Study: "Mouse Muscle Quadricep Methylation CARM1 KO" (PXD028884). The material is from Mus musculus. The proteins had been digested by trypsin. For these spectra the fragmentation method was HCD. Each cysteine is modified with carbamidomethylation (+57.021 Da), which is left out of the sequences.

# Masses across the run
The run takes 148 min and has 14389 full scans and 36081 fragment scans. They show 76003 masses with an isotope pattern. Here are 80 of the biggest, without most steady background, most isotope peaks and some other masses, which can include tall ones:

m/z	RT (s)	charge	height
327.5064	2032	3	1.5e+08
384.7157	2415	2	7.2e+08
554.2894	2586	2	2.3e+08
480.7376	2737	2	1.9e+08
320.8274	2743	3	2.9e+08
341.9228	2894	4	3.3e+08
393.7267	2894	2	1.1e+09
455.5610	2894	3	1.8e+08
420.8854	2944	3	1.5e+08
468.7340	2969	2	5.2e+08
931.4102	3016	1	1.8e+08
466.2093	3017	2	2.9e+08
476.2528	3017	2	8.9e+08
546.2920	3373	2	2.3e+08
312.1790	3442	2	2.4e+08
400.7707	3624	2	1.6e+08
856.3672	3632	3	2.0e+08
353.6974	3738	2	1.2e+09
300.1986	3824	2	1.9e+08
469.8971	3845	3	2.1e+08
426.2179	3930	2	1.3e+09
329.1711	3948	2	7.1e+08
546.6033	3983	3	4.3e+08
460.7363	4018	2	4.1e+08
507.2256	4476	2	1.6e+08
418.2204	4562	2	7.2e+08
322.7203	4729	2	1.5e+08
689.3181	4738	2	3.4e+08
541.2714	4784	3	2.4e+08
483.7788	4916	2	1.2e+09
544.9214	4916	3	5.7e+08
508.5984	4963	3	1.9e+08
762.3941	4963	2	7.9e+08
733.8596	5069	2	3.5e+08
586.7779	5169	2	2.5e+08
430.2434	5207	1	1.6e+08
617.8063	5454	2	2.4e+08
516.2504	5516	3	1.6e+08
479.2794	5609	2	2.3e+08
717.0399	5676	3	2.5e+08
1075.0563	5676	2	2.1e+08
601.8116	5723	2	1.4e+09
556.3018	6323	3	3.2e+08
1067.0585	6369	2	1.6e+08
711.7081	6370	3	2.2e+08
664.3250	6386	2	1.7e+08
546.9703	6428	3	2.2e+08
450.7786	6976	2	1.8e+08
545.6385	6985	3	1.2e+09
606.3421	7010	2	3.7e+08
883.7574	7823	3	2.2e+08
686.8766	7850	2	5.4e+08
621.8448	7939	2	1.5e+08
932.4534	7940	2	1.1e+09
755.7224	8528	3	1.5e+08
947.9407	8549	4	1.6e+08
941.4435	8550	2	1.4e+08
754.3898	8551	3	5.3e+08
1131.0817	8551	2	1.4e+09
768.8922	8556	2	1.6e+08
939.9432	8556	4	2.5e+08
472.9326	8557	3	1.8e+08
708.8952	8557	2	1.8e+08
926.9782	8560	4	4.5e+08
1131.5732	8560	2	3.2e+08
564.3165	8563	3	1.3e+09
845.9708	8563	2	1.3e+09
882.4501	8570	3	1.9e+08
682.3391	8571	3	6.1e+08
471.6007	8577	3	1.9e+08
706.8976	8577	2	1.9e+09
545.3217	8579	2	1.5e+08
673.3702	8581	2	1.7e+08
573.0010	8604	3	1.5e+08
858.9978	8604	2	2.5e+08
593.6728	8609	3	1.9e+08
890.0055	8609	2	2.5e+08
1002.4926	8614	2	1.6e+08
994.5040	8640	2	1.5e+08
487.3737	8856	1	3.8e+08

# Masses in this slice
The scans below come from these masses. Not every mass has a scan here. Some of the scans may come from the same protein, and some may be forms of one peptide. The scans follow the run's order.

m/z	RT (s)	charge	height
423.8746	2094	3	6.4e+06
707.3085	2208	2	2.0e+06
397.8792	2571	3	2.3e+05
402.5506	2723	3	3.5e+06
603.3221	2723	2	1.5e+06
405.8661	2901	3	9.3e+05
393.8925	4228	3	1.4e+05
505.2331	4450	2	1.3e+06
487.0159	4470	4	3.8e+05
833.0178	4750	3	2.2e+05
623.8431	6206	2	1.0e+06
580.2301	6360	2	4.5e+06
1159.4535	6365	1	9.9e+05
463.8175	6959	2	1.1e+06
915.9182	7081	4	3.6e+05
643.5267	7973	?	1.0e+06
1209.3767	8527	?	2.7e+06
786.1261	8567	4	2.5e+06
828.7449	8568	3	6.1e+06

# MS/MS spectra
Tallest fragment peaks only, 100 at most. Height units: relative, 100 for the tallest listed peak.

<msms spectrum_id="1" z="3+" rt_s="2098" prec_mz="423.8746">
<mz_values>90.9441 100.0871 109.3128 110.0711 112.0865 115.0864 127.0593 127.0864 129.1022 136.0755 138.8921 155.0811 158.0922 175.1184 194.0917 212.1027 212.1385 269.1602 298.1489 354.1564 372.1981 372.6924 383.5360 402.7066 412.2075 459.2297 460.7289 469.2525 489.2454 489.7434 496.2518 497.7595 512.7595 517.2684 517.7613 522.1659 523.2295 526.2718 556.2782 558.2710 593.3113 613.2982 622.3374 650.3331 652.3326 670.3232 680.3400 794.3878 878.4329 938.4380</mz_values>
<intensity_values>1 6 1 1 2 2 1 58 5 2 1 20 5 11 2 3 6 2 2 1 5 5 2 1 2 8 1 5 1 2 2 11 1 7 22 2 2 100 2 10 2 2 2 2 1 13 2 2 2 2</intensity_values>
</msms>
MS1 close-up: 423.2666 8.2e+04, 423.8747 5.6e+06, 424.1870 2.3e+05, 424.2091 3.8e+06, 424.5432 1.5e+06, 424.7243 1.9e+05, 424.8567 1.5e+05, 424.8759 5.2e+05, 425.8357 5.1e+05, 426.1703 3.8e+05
Fragment annotation:
  175.1184 y1
  523.2295 y5
  558.2710 y12 2+
  155.0811 b2
  212.1027 b3
  593.3113 b7
  650.3331 b8
  158.0922 y1-NH3
  372.1981 y4-CH4SO
  459.2297 y5-CH4SO
  556.2782 y6-CH4SO
  670.3232 y8-CH4SO
  526.2718 y12-CH4SO 2+
  194.0917 b3-H2O
  127.0864 a2
  622.3374 a8
  112.0865 immonium R-NH3
Rank 1: GPGGPR(+14.02)GGPSGGM(+15.99)R (35%)
Protein: Ras GTPase-activating protein-binding protein 1 (G3bp1, P97855), if the peptide is right

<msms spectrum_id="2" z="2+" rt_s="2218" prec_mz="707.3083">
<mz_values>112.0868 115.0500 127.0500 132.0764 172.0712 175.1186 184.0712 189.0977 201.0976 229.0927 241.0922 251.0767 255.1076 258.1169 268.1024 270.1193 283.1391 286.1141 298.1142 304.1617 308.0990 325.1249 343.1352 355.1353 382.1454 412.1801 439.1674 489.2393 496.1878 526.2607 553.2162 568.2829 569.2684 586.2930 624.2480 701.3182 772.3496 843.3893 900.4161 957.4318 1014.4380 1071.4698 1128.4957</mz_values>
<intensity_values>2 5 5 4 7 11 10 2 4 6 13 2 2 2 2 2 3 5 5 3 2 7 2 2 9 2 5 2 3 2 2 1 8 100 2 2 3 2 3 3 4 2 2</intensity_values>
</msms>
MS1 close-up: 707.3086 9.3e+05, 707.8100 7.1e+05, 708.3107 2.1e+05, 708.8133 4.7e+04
Fragment annotation:
  175.1186 y1
  304.1617 y2
  489.2393 y4
  586.2930 y5
  701.3182 y6
  772.3496 y7
  843.3893 y8
  900.4161 y9
  957.4318 y10
  1071.4698 y12
  1128.4957 y13
  115.0500 b2
  172.0712 b3
  229.0927 b4
  286.1141 b5
  343.1352 b6
  568.2829 y5-H2O
  569.2684 y5-NH3
  268.1024 b5-H2O
  325.1249 b6-H2O
  382.1454 b7-H2O
  439.1674 b8-H2O
  496.1878 b9-H2O
  553.2162 b10-H2O
  624.2480 b11-H2O
  201.0976 a4
  258.1169 a5
  283.1391 int. PGQ
  412.1801 int. PGQE
  112.0868 immonium R-NH3
Rank 1: GGGGGGGGGGAADPGQER (99%)
Protein: UPF0696 protein C11orf68 homolog (Bles03, Q8VD62)

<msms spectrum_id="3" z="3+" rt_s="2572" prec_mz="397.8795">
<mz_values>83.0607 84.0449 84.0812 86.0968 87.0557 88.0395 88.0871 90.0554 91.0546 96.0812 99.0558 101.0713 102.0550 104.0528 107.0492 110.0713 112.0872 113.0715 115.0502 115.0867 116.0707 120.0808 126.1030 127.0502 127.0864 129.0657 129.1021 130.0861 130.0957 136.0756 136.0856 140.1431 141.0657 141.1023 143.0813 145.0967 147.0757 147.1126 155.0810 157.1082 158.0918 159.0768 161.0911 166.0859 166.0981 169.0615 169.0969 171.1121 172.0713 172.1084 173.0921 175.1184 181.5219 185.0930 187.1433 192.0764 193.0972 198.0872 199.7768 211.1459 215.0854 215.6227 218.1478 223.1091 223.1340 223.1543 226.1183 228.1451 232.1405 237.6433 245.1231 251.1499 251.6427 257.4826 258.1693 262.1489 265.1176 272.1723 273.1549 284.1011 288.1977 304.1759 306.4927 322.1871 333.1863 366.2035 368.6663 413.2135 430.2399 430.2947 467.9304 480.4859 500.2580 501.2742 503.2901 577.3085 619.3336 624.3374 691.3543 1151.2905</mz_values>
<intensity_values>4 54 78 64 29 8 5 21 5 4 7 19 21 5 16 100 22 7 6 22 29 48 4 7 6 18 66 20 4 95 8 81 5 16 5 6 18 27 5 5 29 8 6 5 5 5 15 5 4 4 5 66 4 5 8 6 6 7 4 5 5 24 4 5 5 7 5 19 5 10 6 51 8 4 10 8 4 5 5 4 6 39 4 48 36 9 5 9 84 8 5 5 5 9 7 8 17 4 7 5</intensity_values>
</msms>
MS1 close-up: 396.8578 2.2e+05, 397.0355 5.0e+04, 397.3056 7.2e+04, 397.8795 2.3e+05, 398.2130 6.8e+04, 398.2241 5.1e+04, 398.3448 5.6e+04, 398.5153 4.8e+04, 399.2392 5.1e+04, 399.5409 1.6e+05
Fragment annotation:
  175.1184 y1
  262.1489 y2
  333.1863 y3
  430.2399 y4
  215.6227 y4 2+
  501.2742 y5
  251.1499 b2
  322.1871 b3
  577.3085 b6
  691.3543 b7
  157.1082 y1-H2O
  158.0918 y1-NH3
  245.1231 y2-NH3
  413.2135 y4-NH3
  304.1759 b3-H2O
  251.6427 b5-H2O 2+
  500.2580 b11-H2O 2+
  223.1543 a2
  86.0968 immonium L/I
  87.0557 immonium N
  110.0713 immonium H
  112.0872 immonium R-NH3
Rank 1: HLAPTGNAPASR (99%)
Protein: Polyadenylate-binding protein (Pabpc4, Q6PHQ9)

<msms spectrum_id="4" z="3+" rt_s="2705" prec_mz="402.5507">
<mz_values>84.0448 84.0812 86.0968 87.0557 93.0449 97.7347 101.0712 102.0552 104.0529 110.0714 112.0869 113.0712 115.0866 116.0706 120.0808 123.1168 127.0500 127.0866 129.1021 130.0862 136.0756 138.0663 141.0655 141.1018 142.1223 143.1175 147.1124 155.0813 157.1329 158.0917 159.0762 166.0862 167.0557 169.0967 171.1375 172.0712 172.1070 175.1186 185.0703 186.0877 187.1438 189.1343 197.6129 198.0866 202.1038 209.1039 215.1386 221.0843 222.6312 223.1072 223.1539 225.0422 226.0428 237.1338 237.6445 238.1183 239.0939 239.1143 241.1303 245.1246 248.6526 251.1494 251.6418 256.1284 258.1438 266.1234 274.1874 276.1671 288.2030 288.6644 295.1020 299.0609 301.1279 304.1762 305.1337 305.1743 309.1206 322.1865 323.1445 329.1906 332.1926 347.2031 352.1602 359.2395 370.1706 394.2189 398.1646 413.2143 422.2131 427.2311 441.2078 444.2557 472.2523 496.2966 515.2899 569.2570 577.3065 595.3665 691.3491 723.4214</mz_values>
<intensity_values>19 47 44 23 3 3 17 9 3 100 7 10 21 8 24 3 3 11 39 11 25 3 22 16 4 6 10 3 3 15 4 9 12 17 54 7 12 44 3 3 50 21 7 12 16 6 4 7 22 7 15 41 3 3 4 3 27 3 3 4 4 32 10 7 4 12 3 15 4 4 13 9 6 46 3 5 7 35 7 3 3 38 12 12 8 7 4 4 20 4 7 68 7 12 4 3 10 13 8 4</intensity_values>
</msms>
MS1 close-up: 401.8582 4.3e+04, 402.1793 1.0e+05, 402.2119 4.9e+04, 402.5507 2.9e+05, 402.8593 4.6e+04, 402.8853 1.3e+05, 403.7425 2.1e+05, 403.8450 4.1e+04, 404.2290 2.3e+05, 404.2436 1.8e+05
Against scan 3, the neutral mass is about 14.01 Da heavier. Recurring here: that scan's b2, b3, b6 and b7. Moved by the same mass, divided by the ion's charge: scan 3's y1 to 189.1343, y2 to 276.1671, y3 to 347.2031, y4 to 444.2557, y4 2+ to 222.6312.
Fragment annotation:
  189.1343 y1
  276.1671 y2
  347.2031 y3
  444.2557 y4
  222.6312 y4 2+
  515.2899 y5
  251.1494 b2
  322.1865 b3
  577.3065 b6
  691.3491 b7
  172.1070 y1-NH3
  329.1906 y3-H2O
  427.2311 y4-NH3
  304.1762 b3-H2O
  251.6418 b5-H2O 2+
  223.1539 a2
  238.1183 int. PTG-H2O
  256.1284 int. PTG
  370.1706 int. PTGN
  441.2078 int. PTGNA
  86.0968 immonium L/I
  87.0557 immonium N
  110.0714 immonium H
Rank 1: HLAPTGNAPASR(+14.02) (85%)
Protein: Polyadenylate-binding protein (Pabpc4, Q6PHQ9)

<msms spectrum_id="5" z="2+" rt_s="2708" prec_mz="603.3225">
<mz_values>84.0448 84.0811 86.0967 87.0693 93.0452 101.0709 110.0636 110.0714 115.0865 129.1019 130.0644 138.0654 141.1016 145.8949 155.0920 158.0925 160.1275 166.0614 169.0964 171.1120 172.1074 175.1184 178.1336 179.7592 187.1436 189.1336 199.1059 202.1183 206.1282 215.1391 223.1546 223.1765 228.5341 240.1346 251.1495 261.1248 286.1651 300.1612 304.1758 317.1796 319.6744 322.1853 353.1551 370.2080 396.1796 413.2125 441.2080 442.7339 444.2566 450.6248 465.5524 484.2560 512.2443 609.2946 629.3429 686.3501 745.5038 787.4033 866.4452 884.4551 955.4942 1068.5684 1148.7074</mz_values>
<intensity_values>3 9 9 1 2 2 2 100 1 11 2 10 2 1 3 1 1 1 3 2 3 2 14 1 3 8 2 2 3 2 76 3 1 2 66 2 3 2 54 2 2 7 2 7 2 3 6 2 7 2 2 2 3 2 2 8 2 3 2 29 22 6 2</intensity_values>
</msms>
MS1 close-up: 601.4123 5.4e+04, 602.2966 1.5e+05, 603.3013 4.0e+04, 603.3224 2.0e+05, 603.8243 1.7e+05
The same neutral mass as scan 4, at another charge and at about the same time. Recurring here: scan 4's b2, b3, y1 and y4.
Fragment annotation:
  189.1336 y1
  444.2566 y4
  629.3429 y6
  686.3501 y7
  787.4033 y8
  884.4551 y9
  442.7339 y9 2+
  955.4942 y10
  1068.5684 y11
  251.1495 b2
  322.1853 b3
  172.1074 y1-NH3
  866.4452 y9-H2O
  304.1758 b3-H2O
  223.1546 a2
  141.1016 int. AP-CO
  169.0964 int. AP
  171.1120 int. PT-CO
  199.1059 int. PT
  240.1346 int. APA
  441.2080 int. PTGNA
  86.0967 immonium L/I
  110.0714 immonium H
Rank 1: HLAPTGNAPASR(+14.02) (85%)
Protein: Polyadenylate-binding protein (Pabpc4, Q6PHQ9)

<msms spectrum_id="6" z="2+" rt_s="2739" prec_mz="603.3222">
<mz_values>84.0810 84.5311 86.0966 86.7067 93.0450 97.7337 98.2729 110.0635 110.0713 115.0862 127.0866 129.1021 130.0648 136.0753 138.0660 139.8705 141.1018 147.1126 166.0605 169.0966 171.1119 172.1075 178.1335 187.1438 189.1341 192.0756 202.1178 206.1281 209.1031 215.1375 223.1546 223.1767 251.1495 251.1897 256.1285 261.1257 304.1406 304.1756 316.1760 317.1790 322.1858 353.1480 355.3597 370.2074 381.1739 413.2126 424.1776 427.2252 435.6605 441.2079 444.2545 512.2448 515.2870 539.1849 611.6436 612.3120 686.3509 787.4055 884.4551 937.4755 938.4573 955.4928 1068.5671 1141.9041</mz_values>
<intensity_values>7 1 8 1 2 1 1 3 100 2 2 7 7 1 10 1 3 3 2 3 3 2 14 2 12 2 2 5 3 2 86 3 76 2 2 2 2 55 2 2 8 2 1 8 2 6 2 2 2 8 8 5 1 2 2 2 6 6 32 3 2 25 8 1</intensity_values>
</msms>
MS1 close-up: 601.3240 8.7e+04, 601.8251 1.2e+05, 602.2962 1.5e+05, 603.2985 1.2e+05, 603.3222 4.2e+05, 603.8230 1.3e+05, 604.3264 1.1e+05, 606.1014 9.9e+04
Same neutral mass as scan 4, at another charge. Recurring here: that scan's b2, b3, y1, y4 and y5.
Fragment annotation:
  189.1341 y1
  444.2545 y4
  515.2870 y5
  686.3509 y7
  787.4055 y8
  884.4551 y9
  955.4928 y10
  1068.5671 y11
  251.1495 b2
  322.1858 b3
  172.1075 y1-NH3
  427.2252 y4-NH3
  612.3120 y6-NH3
  937.4755 y10-H2O
  938.4573 y10-NH3
  304.1756 b3-H2O
  223.1546 a2
  141.1018 int. AP-CO
  169.0966 int. AP
  256.1285 int. PTG
  441.2079 int. PTGNA
  86.0966 immonium L/I
  110.0713 immonium H
Rank 1: HLAPTGNAPASR(+14.02) (90%)
Protein: Polyadenylate-binding protein (Pabpc4, Q6PHQ9)

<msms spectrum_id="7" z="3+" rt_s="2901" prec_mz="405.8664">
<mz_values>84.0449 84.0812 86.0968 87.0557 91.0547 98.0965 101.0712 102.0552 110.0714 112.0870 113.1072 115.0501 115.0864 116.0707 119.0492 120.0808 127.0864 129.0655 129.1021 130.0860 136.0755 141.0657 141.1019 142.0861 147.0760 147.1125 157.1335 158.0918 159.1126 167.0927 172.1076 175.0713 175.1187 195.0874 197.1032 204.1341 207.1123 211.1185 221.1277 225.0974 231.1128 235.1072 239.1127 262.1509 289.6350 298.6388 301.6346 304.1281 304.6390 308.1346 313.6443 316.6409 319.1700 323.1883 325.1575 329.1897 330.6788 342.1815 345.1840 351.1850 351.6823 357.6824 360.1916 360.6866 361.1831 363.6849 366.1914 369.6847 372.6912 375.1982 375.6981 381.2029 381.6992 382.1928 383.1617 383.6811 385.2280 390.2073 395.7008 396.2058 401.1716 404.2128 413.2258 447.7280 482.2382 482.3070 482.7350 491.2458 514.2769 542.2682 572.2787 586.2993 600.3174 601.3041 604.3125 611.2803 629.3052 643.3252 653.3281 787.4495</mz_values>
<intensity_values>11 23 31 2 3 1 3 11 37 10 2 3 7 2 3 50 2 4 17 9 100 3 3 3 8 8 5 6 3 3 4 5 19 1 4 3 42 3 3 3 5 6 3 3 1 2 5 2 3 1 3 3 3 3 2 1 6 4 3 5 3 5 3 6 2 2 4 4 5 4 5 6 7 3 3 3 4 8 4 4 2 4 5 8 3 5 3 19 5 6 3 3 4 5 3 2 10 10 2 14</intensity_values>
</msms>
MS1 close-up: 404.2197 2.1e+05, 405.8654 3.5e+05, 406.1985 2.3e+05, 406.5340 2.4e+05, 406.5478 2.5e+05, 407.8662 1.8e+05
Fragment annotation:
  175.1187 y1
  262.1509 y2
  319.1700 y3
  330.6788 y7 2+
  404.2128 y8 2+
  447.7280 y9 2+
  491.2458 y10 2+
  235.1072 b2
  158.0918 y1-NH3
  586.2993 y6-NH3
  643.3252 y7-NH3
  395.7008 y8-NH3 2+
  482.2382 y10-H2O 2+
  482.7350 y10-NH3 2+
  304.1281 b3-H2O
  207.1123 a2
  112.0870 immonium R-NH3
  120.0808 immonium F
  136.0755 immonium Y
Rank 1: AYSSFGGGR(+14.02)GSR (85%)
Protein: Eukaryotic translation initiation factor 4H (Eif4h, Q9WUK2)

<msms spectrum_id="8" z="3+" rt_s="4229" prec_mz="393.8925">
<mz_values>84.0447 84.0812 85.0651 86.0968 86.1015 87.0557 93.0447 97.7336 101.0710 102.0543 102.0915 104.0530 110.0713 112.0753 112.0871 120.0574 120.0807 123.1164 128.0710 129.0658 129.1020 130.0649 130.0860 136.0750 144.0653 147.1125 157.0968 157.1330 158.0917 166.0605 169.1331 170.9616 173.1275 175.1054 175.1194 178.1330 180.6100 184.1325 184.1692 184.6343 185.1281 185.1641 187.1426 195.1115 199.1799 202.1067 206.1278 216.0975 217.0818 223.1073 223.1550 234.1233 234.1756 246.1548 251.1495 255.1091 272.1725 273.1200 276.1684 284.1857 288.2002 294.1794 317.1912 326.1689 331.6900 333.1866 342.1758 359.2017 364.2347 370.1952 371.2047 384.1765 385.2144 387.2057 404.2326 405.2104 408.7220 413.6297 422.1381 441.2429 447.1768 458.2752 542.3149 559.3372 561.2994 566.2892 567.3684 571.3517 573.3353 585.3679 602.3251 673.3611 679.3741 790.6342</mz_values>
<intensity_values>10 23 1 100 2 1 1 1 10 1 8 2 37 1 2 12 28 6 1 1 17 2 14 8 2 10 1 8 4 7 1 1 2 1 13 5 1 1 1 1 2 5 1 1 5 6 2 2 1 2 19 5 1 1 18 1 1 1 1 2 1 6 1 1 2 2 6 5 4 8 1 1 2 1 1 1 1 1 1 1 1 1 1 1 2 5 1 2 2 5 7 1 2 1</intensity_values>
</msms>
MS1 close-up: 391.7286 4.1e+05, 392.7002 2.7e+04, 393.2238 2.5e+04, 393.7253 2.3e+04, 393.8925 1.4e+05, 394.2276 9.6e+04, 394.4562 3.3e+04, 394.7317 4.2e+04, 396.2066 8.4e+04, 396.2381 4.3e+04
Fragment annotation:
  147.1125 y1
  294.1794 y2
  566.2892 y5
  679.3741 y6
  408.7220 y7 2+
  251.1495 b2
  364.2347 b3
  129.1020 y1-H2O
  130.0860 y1-NH3
  276.1684 y2-H2O
  405.2104 y3-NH3
  223.1550 a2
  216.0975 int. SQ
  255.1091 int. GSQ-H2O
  273.1200 int. GSQ
  84.0447 immonium Q-NH3
  84.0812 immonium K-NH3
  86.0968 immonium L/I
  101.0710 immonium Q
  110.0713 immonium H
  120.0807 immonium F
Rank 1: IHIHLGSQFK (99%)
Protein: Filamin-A-interacting protein 1 (Filip1, Q9CS72)

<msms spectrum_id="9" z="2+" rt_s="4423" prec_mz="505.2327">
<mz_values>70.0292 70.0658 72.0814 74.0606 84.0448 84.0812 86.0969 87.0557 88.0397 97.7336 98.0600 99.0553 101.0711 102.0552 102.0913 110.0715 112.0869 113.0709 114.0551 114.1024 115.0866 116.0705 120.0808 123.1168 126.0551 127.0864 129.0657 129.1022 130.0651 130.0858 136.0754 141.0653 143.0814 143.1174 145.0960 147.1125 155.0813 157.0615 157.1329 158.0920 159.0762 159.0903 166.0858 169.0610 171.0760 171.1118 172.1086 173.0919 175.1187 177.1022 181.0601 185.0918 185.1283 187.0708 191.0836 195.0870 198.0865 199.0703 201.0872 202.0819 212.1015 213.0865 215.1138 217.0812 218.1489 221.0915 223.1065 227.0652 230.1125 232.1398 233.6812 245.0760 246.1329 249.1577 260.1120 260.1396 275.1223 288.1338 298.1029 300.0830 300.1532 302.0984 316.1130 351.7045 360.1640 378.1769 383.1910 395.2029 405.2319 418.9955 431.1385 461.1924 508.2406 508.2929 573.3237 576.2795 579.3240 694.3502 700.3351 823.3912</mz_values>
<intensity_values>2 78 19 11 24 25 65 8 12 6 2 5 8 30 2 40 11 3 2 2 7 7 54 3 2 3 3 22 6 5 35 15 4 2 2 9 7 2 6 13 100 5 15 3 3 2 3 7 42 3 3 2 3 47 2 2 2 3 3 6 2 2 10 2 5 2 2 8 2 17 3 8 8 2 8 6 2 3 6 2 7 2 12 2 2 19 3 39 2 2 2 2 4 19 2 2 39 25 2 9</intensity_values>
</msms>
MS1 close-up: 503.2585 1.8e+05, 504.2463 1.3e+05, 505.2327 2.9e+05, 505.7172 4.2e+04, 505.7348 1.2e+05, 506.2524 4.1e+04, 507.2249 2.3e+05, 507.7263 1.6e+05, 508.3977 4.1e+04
Fragment annotation:
  175.1187 y1
  232.1398 y2
  395.2029 y3
  579.3240 y5
  694.3502 y6
  823.3912 y7
  187.0708 b2
  316.1130 b3
  431.1385 b4
  158.0920 y1-NH3
  215.1138 y2-NH3
  378.1769 y3-NH3
  246.1329 y4-NH3 2+
  169.0610 b2-H2O
  298.1029 b3-H2O
  88.0397 a1
  159.0762 a2
  157.1329 int. AI-CO
  173.0919 int. AE-CO
  185.1283 int. AI
  201.0872 int. AE
  217.0812 int. ED-CO
  221.0915 int. YG
  227.0652 int. ED-H2O
  245.0760 int. ED
  300.1532 int. DAI
  84.0448 immonium E-H2O
  86.0969 immonium L/I
  102.0552 immonium E
  112.0869 immonium R-NH3
  136.0754 immonium Y
Rank 1: DAEDAIYGR (99%)
Protein: Serine/arginine-rich splicing factor 9 (Srsf9, Q9D0B0)

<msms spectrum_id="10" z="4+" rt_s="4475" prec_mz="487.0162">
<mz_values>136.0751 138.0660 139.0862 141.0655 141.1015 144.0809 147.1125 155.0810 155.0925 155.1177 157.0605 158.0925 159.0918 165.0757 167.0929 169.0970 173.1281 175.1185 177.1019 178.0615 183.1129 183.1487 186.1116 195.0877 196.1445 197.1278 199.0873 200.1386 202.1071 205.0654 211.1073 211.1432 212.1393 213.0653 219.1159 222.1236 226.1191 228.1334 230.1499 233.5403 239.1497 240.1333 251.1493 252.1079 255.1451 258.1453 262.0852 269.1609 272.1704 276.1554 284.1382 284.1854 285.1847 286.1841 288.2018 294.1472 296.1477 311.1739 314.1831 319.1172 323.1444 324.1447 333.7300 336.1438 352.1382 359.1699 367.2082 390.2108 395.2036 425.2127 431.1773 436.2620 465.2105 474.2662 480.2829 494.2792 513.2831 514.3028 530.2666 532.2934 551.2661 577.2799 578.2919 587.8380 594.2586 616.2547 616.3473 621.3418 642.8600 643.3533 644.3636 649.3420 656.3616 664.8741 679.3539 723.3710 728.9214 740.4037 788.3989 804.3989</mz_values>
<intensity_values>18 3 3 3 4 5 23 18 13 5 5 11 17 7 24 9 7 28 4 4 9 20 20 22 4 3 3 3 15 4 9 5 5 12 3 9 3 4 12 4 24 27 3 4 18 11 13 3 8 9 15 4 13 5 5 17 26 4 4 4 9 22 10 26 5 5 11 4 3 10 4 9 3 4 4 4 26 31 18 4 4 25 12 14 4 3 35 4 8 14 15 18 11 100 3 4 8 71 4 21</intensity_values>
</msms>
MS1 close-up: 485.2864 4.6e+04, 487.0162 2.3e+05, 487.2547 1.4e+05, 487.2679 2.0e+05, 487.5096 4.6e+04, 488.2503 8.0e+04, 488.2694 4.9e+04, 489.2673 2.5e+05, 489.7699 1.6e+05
Fragment annotation:
  175.1185 y1
  272.1704 y2
  474.2662 y4
  436.2620 y8 2+
  514.3028 y10 2+
  587.8380 y11 2+
  616.3473 y12 2+
  664.8741 y13 2+
  728.9214 y14 2+
  262.0852 b3
  158.0925 y1-NH3
  255.1451 y2-NH3
  656.3616 y13-NH3 2+
  425.2127 b5-CH4SO
  359.1699 int. PGFG
Rank 1: GGM(+15.99)VQKPGFGVGR(+14.02)GITTPR (85%)
Protein: Ras GTPase-activating protein-binding protein 1 (G3bp1, P97855)

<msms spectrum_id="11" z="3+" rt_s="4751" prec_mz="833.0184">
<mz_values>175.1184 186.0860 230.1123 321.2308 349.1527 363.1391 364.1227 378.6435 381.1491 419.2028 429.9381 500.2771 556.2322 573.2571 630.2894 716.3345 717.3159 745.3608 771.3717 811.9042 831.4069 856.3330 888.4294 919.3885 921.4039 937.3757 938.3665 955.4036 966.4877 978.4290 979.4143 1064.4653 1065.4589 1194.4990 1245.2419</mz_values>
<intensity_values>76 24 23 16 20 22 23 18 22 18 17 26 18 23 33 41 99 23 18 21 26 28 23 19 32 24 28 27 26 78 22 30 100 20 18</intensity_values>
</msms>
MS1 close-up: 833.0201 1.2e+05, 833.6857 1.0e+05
Fragment annotation:
  175.1184 y1
  573.2571 y5
  630.2894 y6
  717.3159 y7
  921.4039 y9
  978.4290 y10
  1065.4589 y11
  1194.4990 y12
  381.1491 b3
  856.3330 b8
  955.4036 b9
  556.2322 y5-NH3
  363.1391 b3-H2O
  364.1227 b3-NH3
  937.3757 b9-H2O
  938.3665 b9-NH3
  186.0860 int. GQ
  349.1527 int. YGQ
Rank 1: QDHPSSM(+15.99)GVYGQESGGFSGPGEN(+0.98)R (80%); alternatively QDHP(+15.99)SSMGVYGQESGGFSGPGEN(+0.98)R (5%)
The site of the modification is ambiguous.
Protein: RNA-binding protein EWS (Ewsr1, Q61545)

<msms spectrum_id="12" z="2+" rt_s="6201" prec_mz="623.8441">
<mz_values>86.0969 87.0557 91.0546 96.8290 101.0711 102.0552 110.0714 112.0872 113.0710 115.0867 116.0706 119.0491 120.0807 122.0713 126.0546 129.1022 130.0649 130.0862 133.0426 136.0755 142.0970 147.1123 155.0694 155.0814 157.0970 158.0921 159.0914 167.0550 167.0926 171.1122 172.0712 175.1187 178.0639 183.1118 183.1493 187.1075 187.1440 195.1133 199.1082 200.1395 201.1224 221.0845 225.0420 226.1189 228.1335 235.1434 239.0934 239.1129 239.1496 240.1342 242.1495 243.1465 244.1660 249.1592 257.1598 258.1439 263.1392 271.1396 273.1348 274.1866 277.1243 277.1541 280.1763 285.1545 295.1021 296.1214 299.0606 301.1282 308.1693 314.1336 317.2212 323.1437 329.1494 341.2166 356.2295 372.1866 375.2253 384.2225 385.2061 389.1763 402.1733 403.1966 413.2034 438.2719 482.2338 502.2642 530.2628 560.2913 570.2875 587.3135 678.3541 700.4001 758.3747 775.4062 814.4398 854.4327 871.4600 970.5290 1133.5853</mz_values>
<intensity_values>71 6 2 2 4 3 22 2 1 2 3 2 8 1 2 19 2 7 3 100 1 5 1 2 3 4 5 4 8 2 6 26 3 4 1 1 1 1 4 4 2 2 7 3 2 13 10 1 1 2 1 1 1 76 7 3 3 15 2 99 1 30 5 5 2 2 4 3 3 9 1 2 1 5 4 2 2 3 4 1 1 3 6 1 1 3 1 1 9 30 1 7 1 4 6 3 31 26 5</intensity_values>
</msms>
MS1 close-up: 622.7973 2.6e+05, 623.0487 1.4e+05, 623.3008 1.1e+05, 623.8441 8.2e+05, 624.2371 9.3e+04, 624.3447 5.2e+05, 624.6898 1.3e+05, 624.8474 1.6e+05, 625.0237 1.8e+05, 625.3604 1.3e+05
Fragment annotation: none
Rank 1: none found

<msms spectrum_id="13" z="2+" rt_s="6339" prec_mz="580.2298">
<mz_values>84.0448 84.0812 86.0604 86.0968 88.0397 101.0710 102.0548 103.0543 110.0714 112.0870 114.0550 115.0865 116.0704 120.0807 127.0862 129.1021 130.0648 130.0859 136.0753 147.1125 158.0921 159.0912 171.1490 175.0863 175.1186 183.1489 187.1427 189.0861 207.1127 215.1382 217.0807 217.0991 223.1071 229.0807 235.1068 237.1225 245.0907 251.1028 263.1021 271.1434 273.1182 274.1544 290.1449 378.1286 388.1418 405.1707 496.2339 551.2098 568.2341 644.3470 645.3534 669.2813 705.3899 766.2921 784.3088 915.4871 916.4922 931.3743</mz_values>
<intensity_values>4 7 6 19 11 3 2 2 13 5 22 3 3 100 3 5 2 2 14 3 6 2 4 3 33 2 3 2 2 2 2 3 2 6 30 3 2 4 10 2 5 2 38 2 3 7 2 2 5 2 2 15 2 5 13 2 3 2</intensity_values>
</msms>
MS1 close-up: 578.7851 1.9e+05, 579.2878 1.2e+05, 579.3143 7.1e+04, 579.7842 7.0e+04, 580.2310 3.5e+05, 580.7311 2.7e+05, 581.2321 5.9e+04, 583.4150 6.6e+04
Fragment annotation:
  175.1186 y1
  290.1449 y2
  405.1707 y3
  568.2341 y4
  669.2813 y5
  784.3088 y6
  931.3743 y7
  114.0550 b1
  229.0807 b2
  158.0921 y1-NH3
  273.1182 y2-NH3
  388.1418 y3-NH3
  551.2098 y4-NH3
  766.2921 y6-H2O
  86.0604 a1
  189.0861 int. DT-CO
  217.0807 int. DT
  235.1068 int. DF-CO
  263.1021 int. DF
  378.1286 int. DFD
  88.0397 immonium D
  112.0870 immonium R-NH3
  120.0807 immonium F
  136.0753 immonium Y
Rank 1: (+42.01)-ADFDTYDDR (99%)
Protein: Eukaryotic translation initiation factor 4H (Eif4h, Q9WUK2)

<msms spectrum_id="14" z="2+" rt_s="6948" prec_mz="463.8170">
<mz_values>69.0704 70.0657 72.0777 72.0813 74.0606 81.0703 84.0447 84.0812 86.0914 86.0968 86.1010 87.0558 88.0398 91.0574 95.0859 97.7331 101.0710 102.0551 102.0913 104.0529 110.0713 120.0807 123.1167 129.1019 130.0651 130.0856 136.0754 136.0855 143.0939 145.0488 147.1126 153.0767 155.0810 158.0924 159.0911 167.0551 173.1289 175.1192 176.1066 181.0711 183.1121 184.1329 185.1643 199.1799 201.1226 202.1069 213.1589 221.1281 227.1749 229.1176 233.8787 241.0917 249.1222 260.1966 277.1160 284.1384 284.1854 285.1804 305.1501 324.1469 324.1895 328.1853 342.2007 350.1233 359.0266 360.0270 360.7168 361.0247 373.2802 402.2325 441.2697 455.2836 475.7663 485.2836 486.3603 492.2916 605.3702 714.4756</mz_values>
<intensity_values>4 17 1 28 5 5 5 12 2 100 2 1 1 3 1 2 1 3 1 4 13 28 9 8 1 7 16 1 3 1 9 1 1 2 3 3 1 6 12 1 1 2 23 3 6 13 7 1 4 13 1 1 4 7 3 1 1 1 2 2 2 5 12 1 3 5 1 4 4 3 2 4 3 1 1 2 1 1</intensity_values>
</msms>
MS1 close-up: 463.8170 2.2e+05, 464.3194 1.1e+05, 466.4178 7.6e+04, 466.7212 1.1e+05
Fragment annotation:
  147.1126 y1
  260.1966 y2
  373.2802 y3
  486.3603 y4
  714.4756 y6
  213.1589 b2
  441.2697 b4
  129.1019 y1-H2O
  130.0856 y1-NH3
  185.1643 a2
  324.1895 int. VEL-H2O
  328.1853 int. VVE
  342.2007 int. VEL
  455.2836 int. VELL
  72.0813 immonium V
  84.0447 immonium E-H2O
  84.0812 immonium K-NH3
  86.0968 immonium L/I
  102.0551 immonium E
Rank 1: LVVELLIK (98%)
Protein: N-chimaerin (Chn1, Q91V57)

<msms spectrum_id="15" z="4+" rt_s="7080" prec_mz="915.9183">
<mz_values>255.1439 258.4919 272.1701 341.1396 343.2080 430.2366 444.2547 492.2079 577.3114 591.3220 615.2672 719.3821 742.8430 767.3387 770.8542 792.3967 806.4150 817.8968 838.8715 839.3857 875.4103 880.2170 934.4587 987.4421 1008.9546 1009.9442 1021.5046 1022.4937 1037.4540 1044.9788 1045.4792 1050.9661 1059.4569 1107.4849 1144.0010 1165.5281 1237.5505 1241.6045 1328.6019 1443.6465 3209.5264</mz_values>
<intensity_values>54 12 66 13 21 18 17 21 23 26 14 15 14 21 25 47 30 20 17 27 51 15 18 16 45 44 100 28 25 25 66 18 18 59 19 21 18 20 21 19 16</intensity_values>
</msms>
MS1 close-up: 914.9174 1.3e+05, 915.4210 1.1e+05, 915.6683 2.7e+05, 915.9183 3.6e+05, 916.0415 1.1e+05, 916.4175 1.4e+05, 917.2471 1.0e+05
Fragment annotation: none
Rank 1: none found

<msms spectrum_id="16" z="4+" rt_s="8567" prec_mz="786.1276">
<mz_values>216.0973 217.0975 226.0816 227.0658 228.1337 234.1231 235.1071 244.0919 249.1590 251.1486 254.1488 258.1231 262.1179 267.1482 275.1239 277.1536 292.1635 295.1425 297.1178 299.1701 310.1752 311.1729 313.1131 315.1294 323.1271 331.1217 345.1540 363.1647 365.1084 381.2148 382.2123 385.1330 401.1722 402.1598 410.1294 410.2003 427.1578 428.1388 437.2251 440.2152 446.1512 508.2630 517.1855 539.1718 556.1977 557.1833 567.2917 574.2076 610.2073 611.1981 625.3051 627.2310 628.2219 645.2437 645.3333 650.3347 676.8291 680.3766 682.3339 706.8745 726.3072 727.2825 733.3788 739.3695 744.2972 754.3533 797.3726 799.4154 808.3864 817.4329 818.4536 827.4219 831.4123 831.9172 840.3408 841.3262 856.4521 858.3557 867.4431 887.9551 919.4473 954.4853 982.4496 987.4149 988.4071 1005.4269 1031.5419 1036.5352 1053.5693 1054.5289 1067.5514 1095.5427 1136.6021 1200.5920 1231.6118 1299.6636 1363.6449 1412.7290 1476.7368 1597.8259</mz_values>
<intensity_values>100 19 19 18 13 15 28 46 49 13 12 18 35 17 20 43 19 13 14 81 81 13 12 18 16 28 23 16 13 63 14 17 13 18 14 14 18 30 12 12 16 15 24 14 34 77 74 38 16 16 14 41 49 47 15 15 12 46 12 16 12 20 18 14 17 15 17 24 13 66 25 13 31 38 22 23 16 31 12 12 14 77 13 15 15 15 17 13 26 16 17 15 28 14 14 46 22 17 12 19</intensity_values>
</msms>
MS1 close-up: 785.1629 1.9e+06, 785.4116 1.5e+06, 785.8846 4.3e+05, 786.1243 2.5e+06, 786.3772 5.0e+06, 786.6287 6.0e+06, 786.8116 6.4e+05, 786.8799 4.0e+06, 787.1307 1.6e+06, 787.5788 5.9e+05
Fragment annotation:
  310.1752 y2
  381.2148 y3
  567.2917 y4
  680.3766 y5
  817.4329 y6
  954.4853 y7
  1053.5693 y8
  1200.5920 y9
  1363.6449 y10
  682.3339 y10 2+
  1476.7368 y11
  831.4123 y13 2+
  887.9551 y14 2+
  244.0919 b2
  331.1217 b3
  574.2076 b5
  645.2437 b6
  858.3557 b9
  1005.4269 b10
  292.1635 y2-H2O
  1036.5352 y8-NH3
  1136.6021 y9-CH4SO
  1299.6636 y10-CH4SO
  650.3347 y10-CH4SO 2+
  1597.8259 y13-CH4SO
  799.4154 y13-CH4SO 2+
  226.0816 b2-H2O
  227.0658 b2-NH3
  313.1131 b3-H2O
  427.1578 b4-H2O
  428.1388 b4-NH3
  556.1977 b5-H2O
  557.1833 b5-NH3
  627.2310 b6-H2O
  628.2219 b6-NH3
  726.3072 b7-H2O
  727.2825 b7-NH3
  840.3408 b9-H2O
  841.3262 b9-NH3
  987.4149 b10-H2O
  988.4071 b10-NH3
  216.0973 a2
  217.0975 int. FS-H2O
  228.1337 int. AVG
  235.1071 int. FS
  249.1590 int. LY-CO
  251.1486 int. HL
  258.1231 int. WA
  262.1179 int. GGF
  267.1482 int. FF-CO
  275.1239 int. HH
  277.1536 int. LY
  295.1425 int. FF
  297.1178 int. NEA-H2O
  299.1701 int. QIG
  315.1294 int. NEA
  345.1540 int. FSQ-H2O
  363.1647 int. FSQ
  402.1598 int. SNEA
  437.2251 int. HLW
  446.1512 int. DSNE
  508.2630 int. HLWA
  831.9172 y13 2+ isotope
Rank 1: QDSNEAVGGFFSQIGQLYM(+15.99)VHHLWAYK (99%)
Protein: a variant or close relative of Protein NipSnap homolog 2 (Nipsnap2, O55126)

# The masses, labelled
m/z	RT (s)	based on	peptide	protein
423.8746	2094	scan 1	GPGGPR(+14.02)GGPSGGM(+15.99)R (only a guess)	G3bp1, if the peptide is right
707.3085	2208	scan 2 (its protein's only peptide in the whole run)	GGGGGGGGGGAADPGQER	Bles03 (rests on one peptide)
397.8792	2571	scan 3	HLAPTGNAPASR	Pabpc4
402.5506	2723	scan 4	HLAPTGNAPASR(+14.02)	Pabpc4
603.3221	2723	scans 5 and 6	HLAPTGNAPASR(+14.02)	Pabpc4
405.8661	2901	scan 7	AYSSFGGGR(+14.02)GSR	Eif4h
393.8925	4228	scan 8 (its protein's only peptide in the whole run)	IHIHLGSQFK	Filip1 (rests on one peptide)
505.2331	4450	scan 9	DAEDAIYGR	Srsf9
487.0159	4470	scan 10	GGM(+15.99)VQKPGFGVGR(+14.02)GITTPR	G3bp1
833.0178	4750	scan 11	QDHPSSM(+15.99)GVYGQESGGFSGPGEN(+0.98)R (site uncertain)	Ewsr1
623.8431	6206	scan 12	unknown	-
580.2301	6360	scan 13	(+42.01)-ADFDTYDDR	Eif4h
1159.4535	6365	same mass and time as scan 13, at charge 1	(+42.01)-ADFDTYDDR	Eif4h
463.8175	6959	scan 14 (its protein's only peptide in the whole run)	LVVELLIK	Chn1 (rests on one peptide)
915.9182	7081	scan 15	unknown	-
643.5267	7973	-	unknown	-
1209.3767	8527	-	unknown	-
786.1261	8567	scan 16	QDSNEAVGGFFSQIGQLYM(+15.99)VHHLWAYK	a variant or close relative of Nipsnap2
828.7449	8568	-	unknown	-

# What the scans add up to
- Scans 7 and 13: 2 peptides of Eukaryotic translation initiation factor 4H (Eif4h, Q9WUK2). These scans cover residues 2-22 of its 248 residues.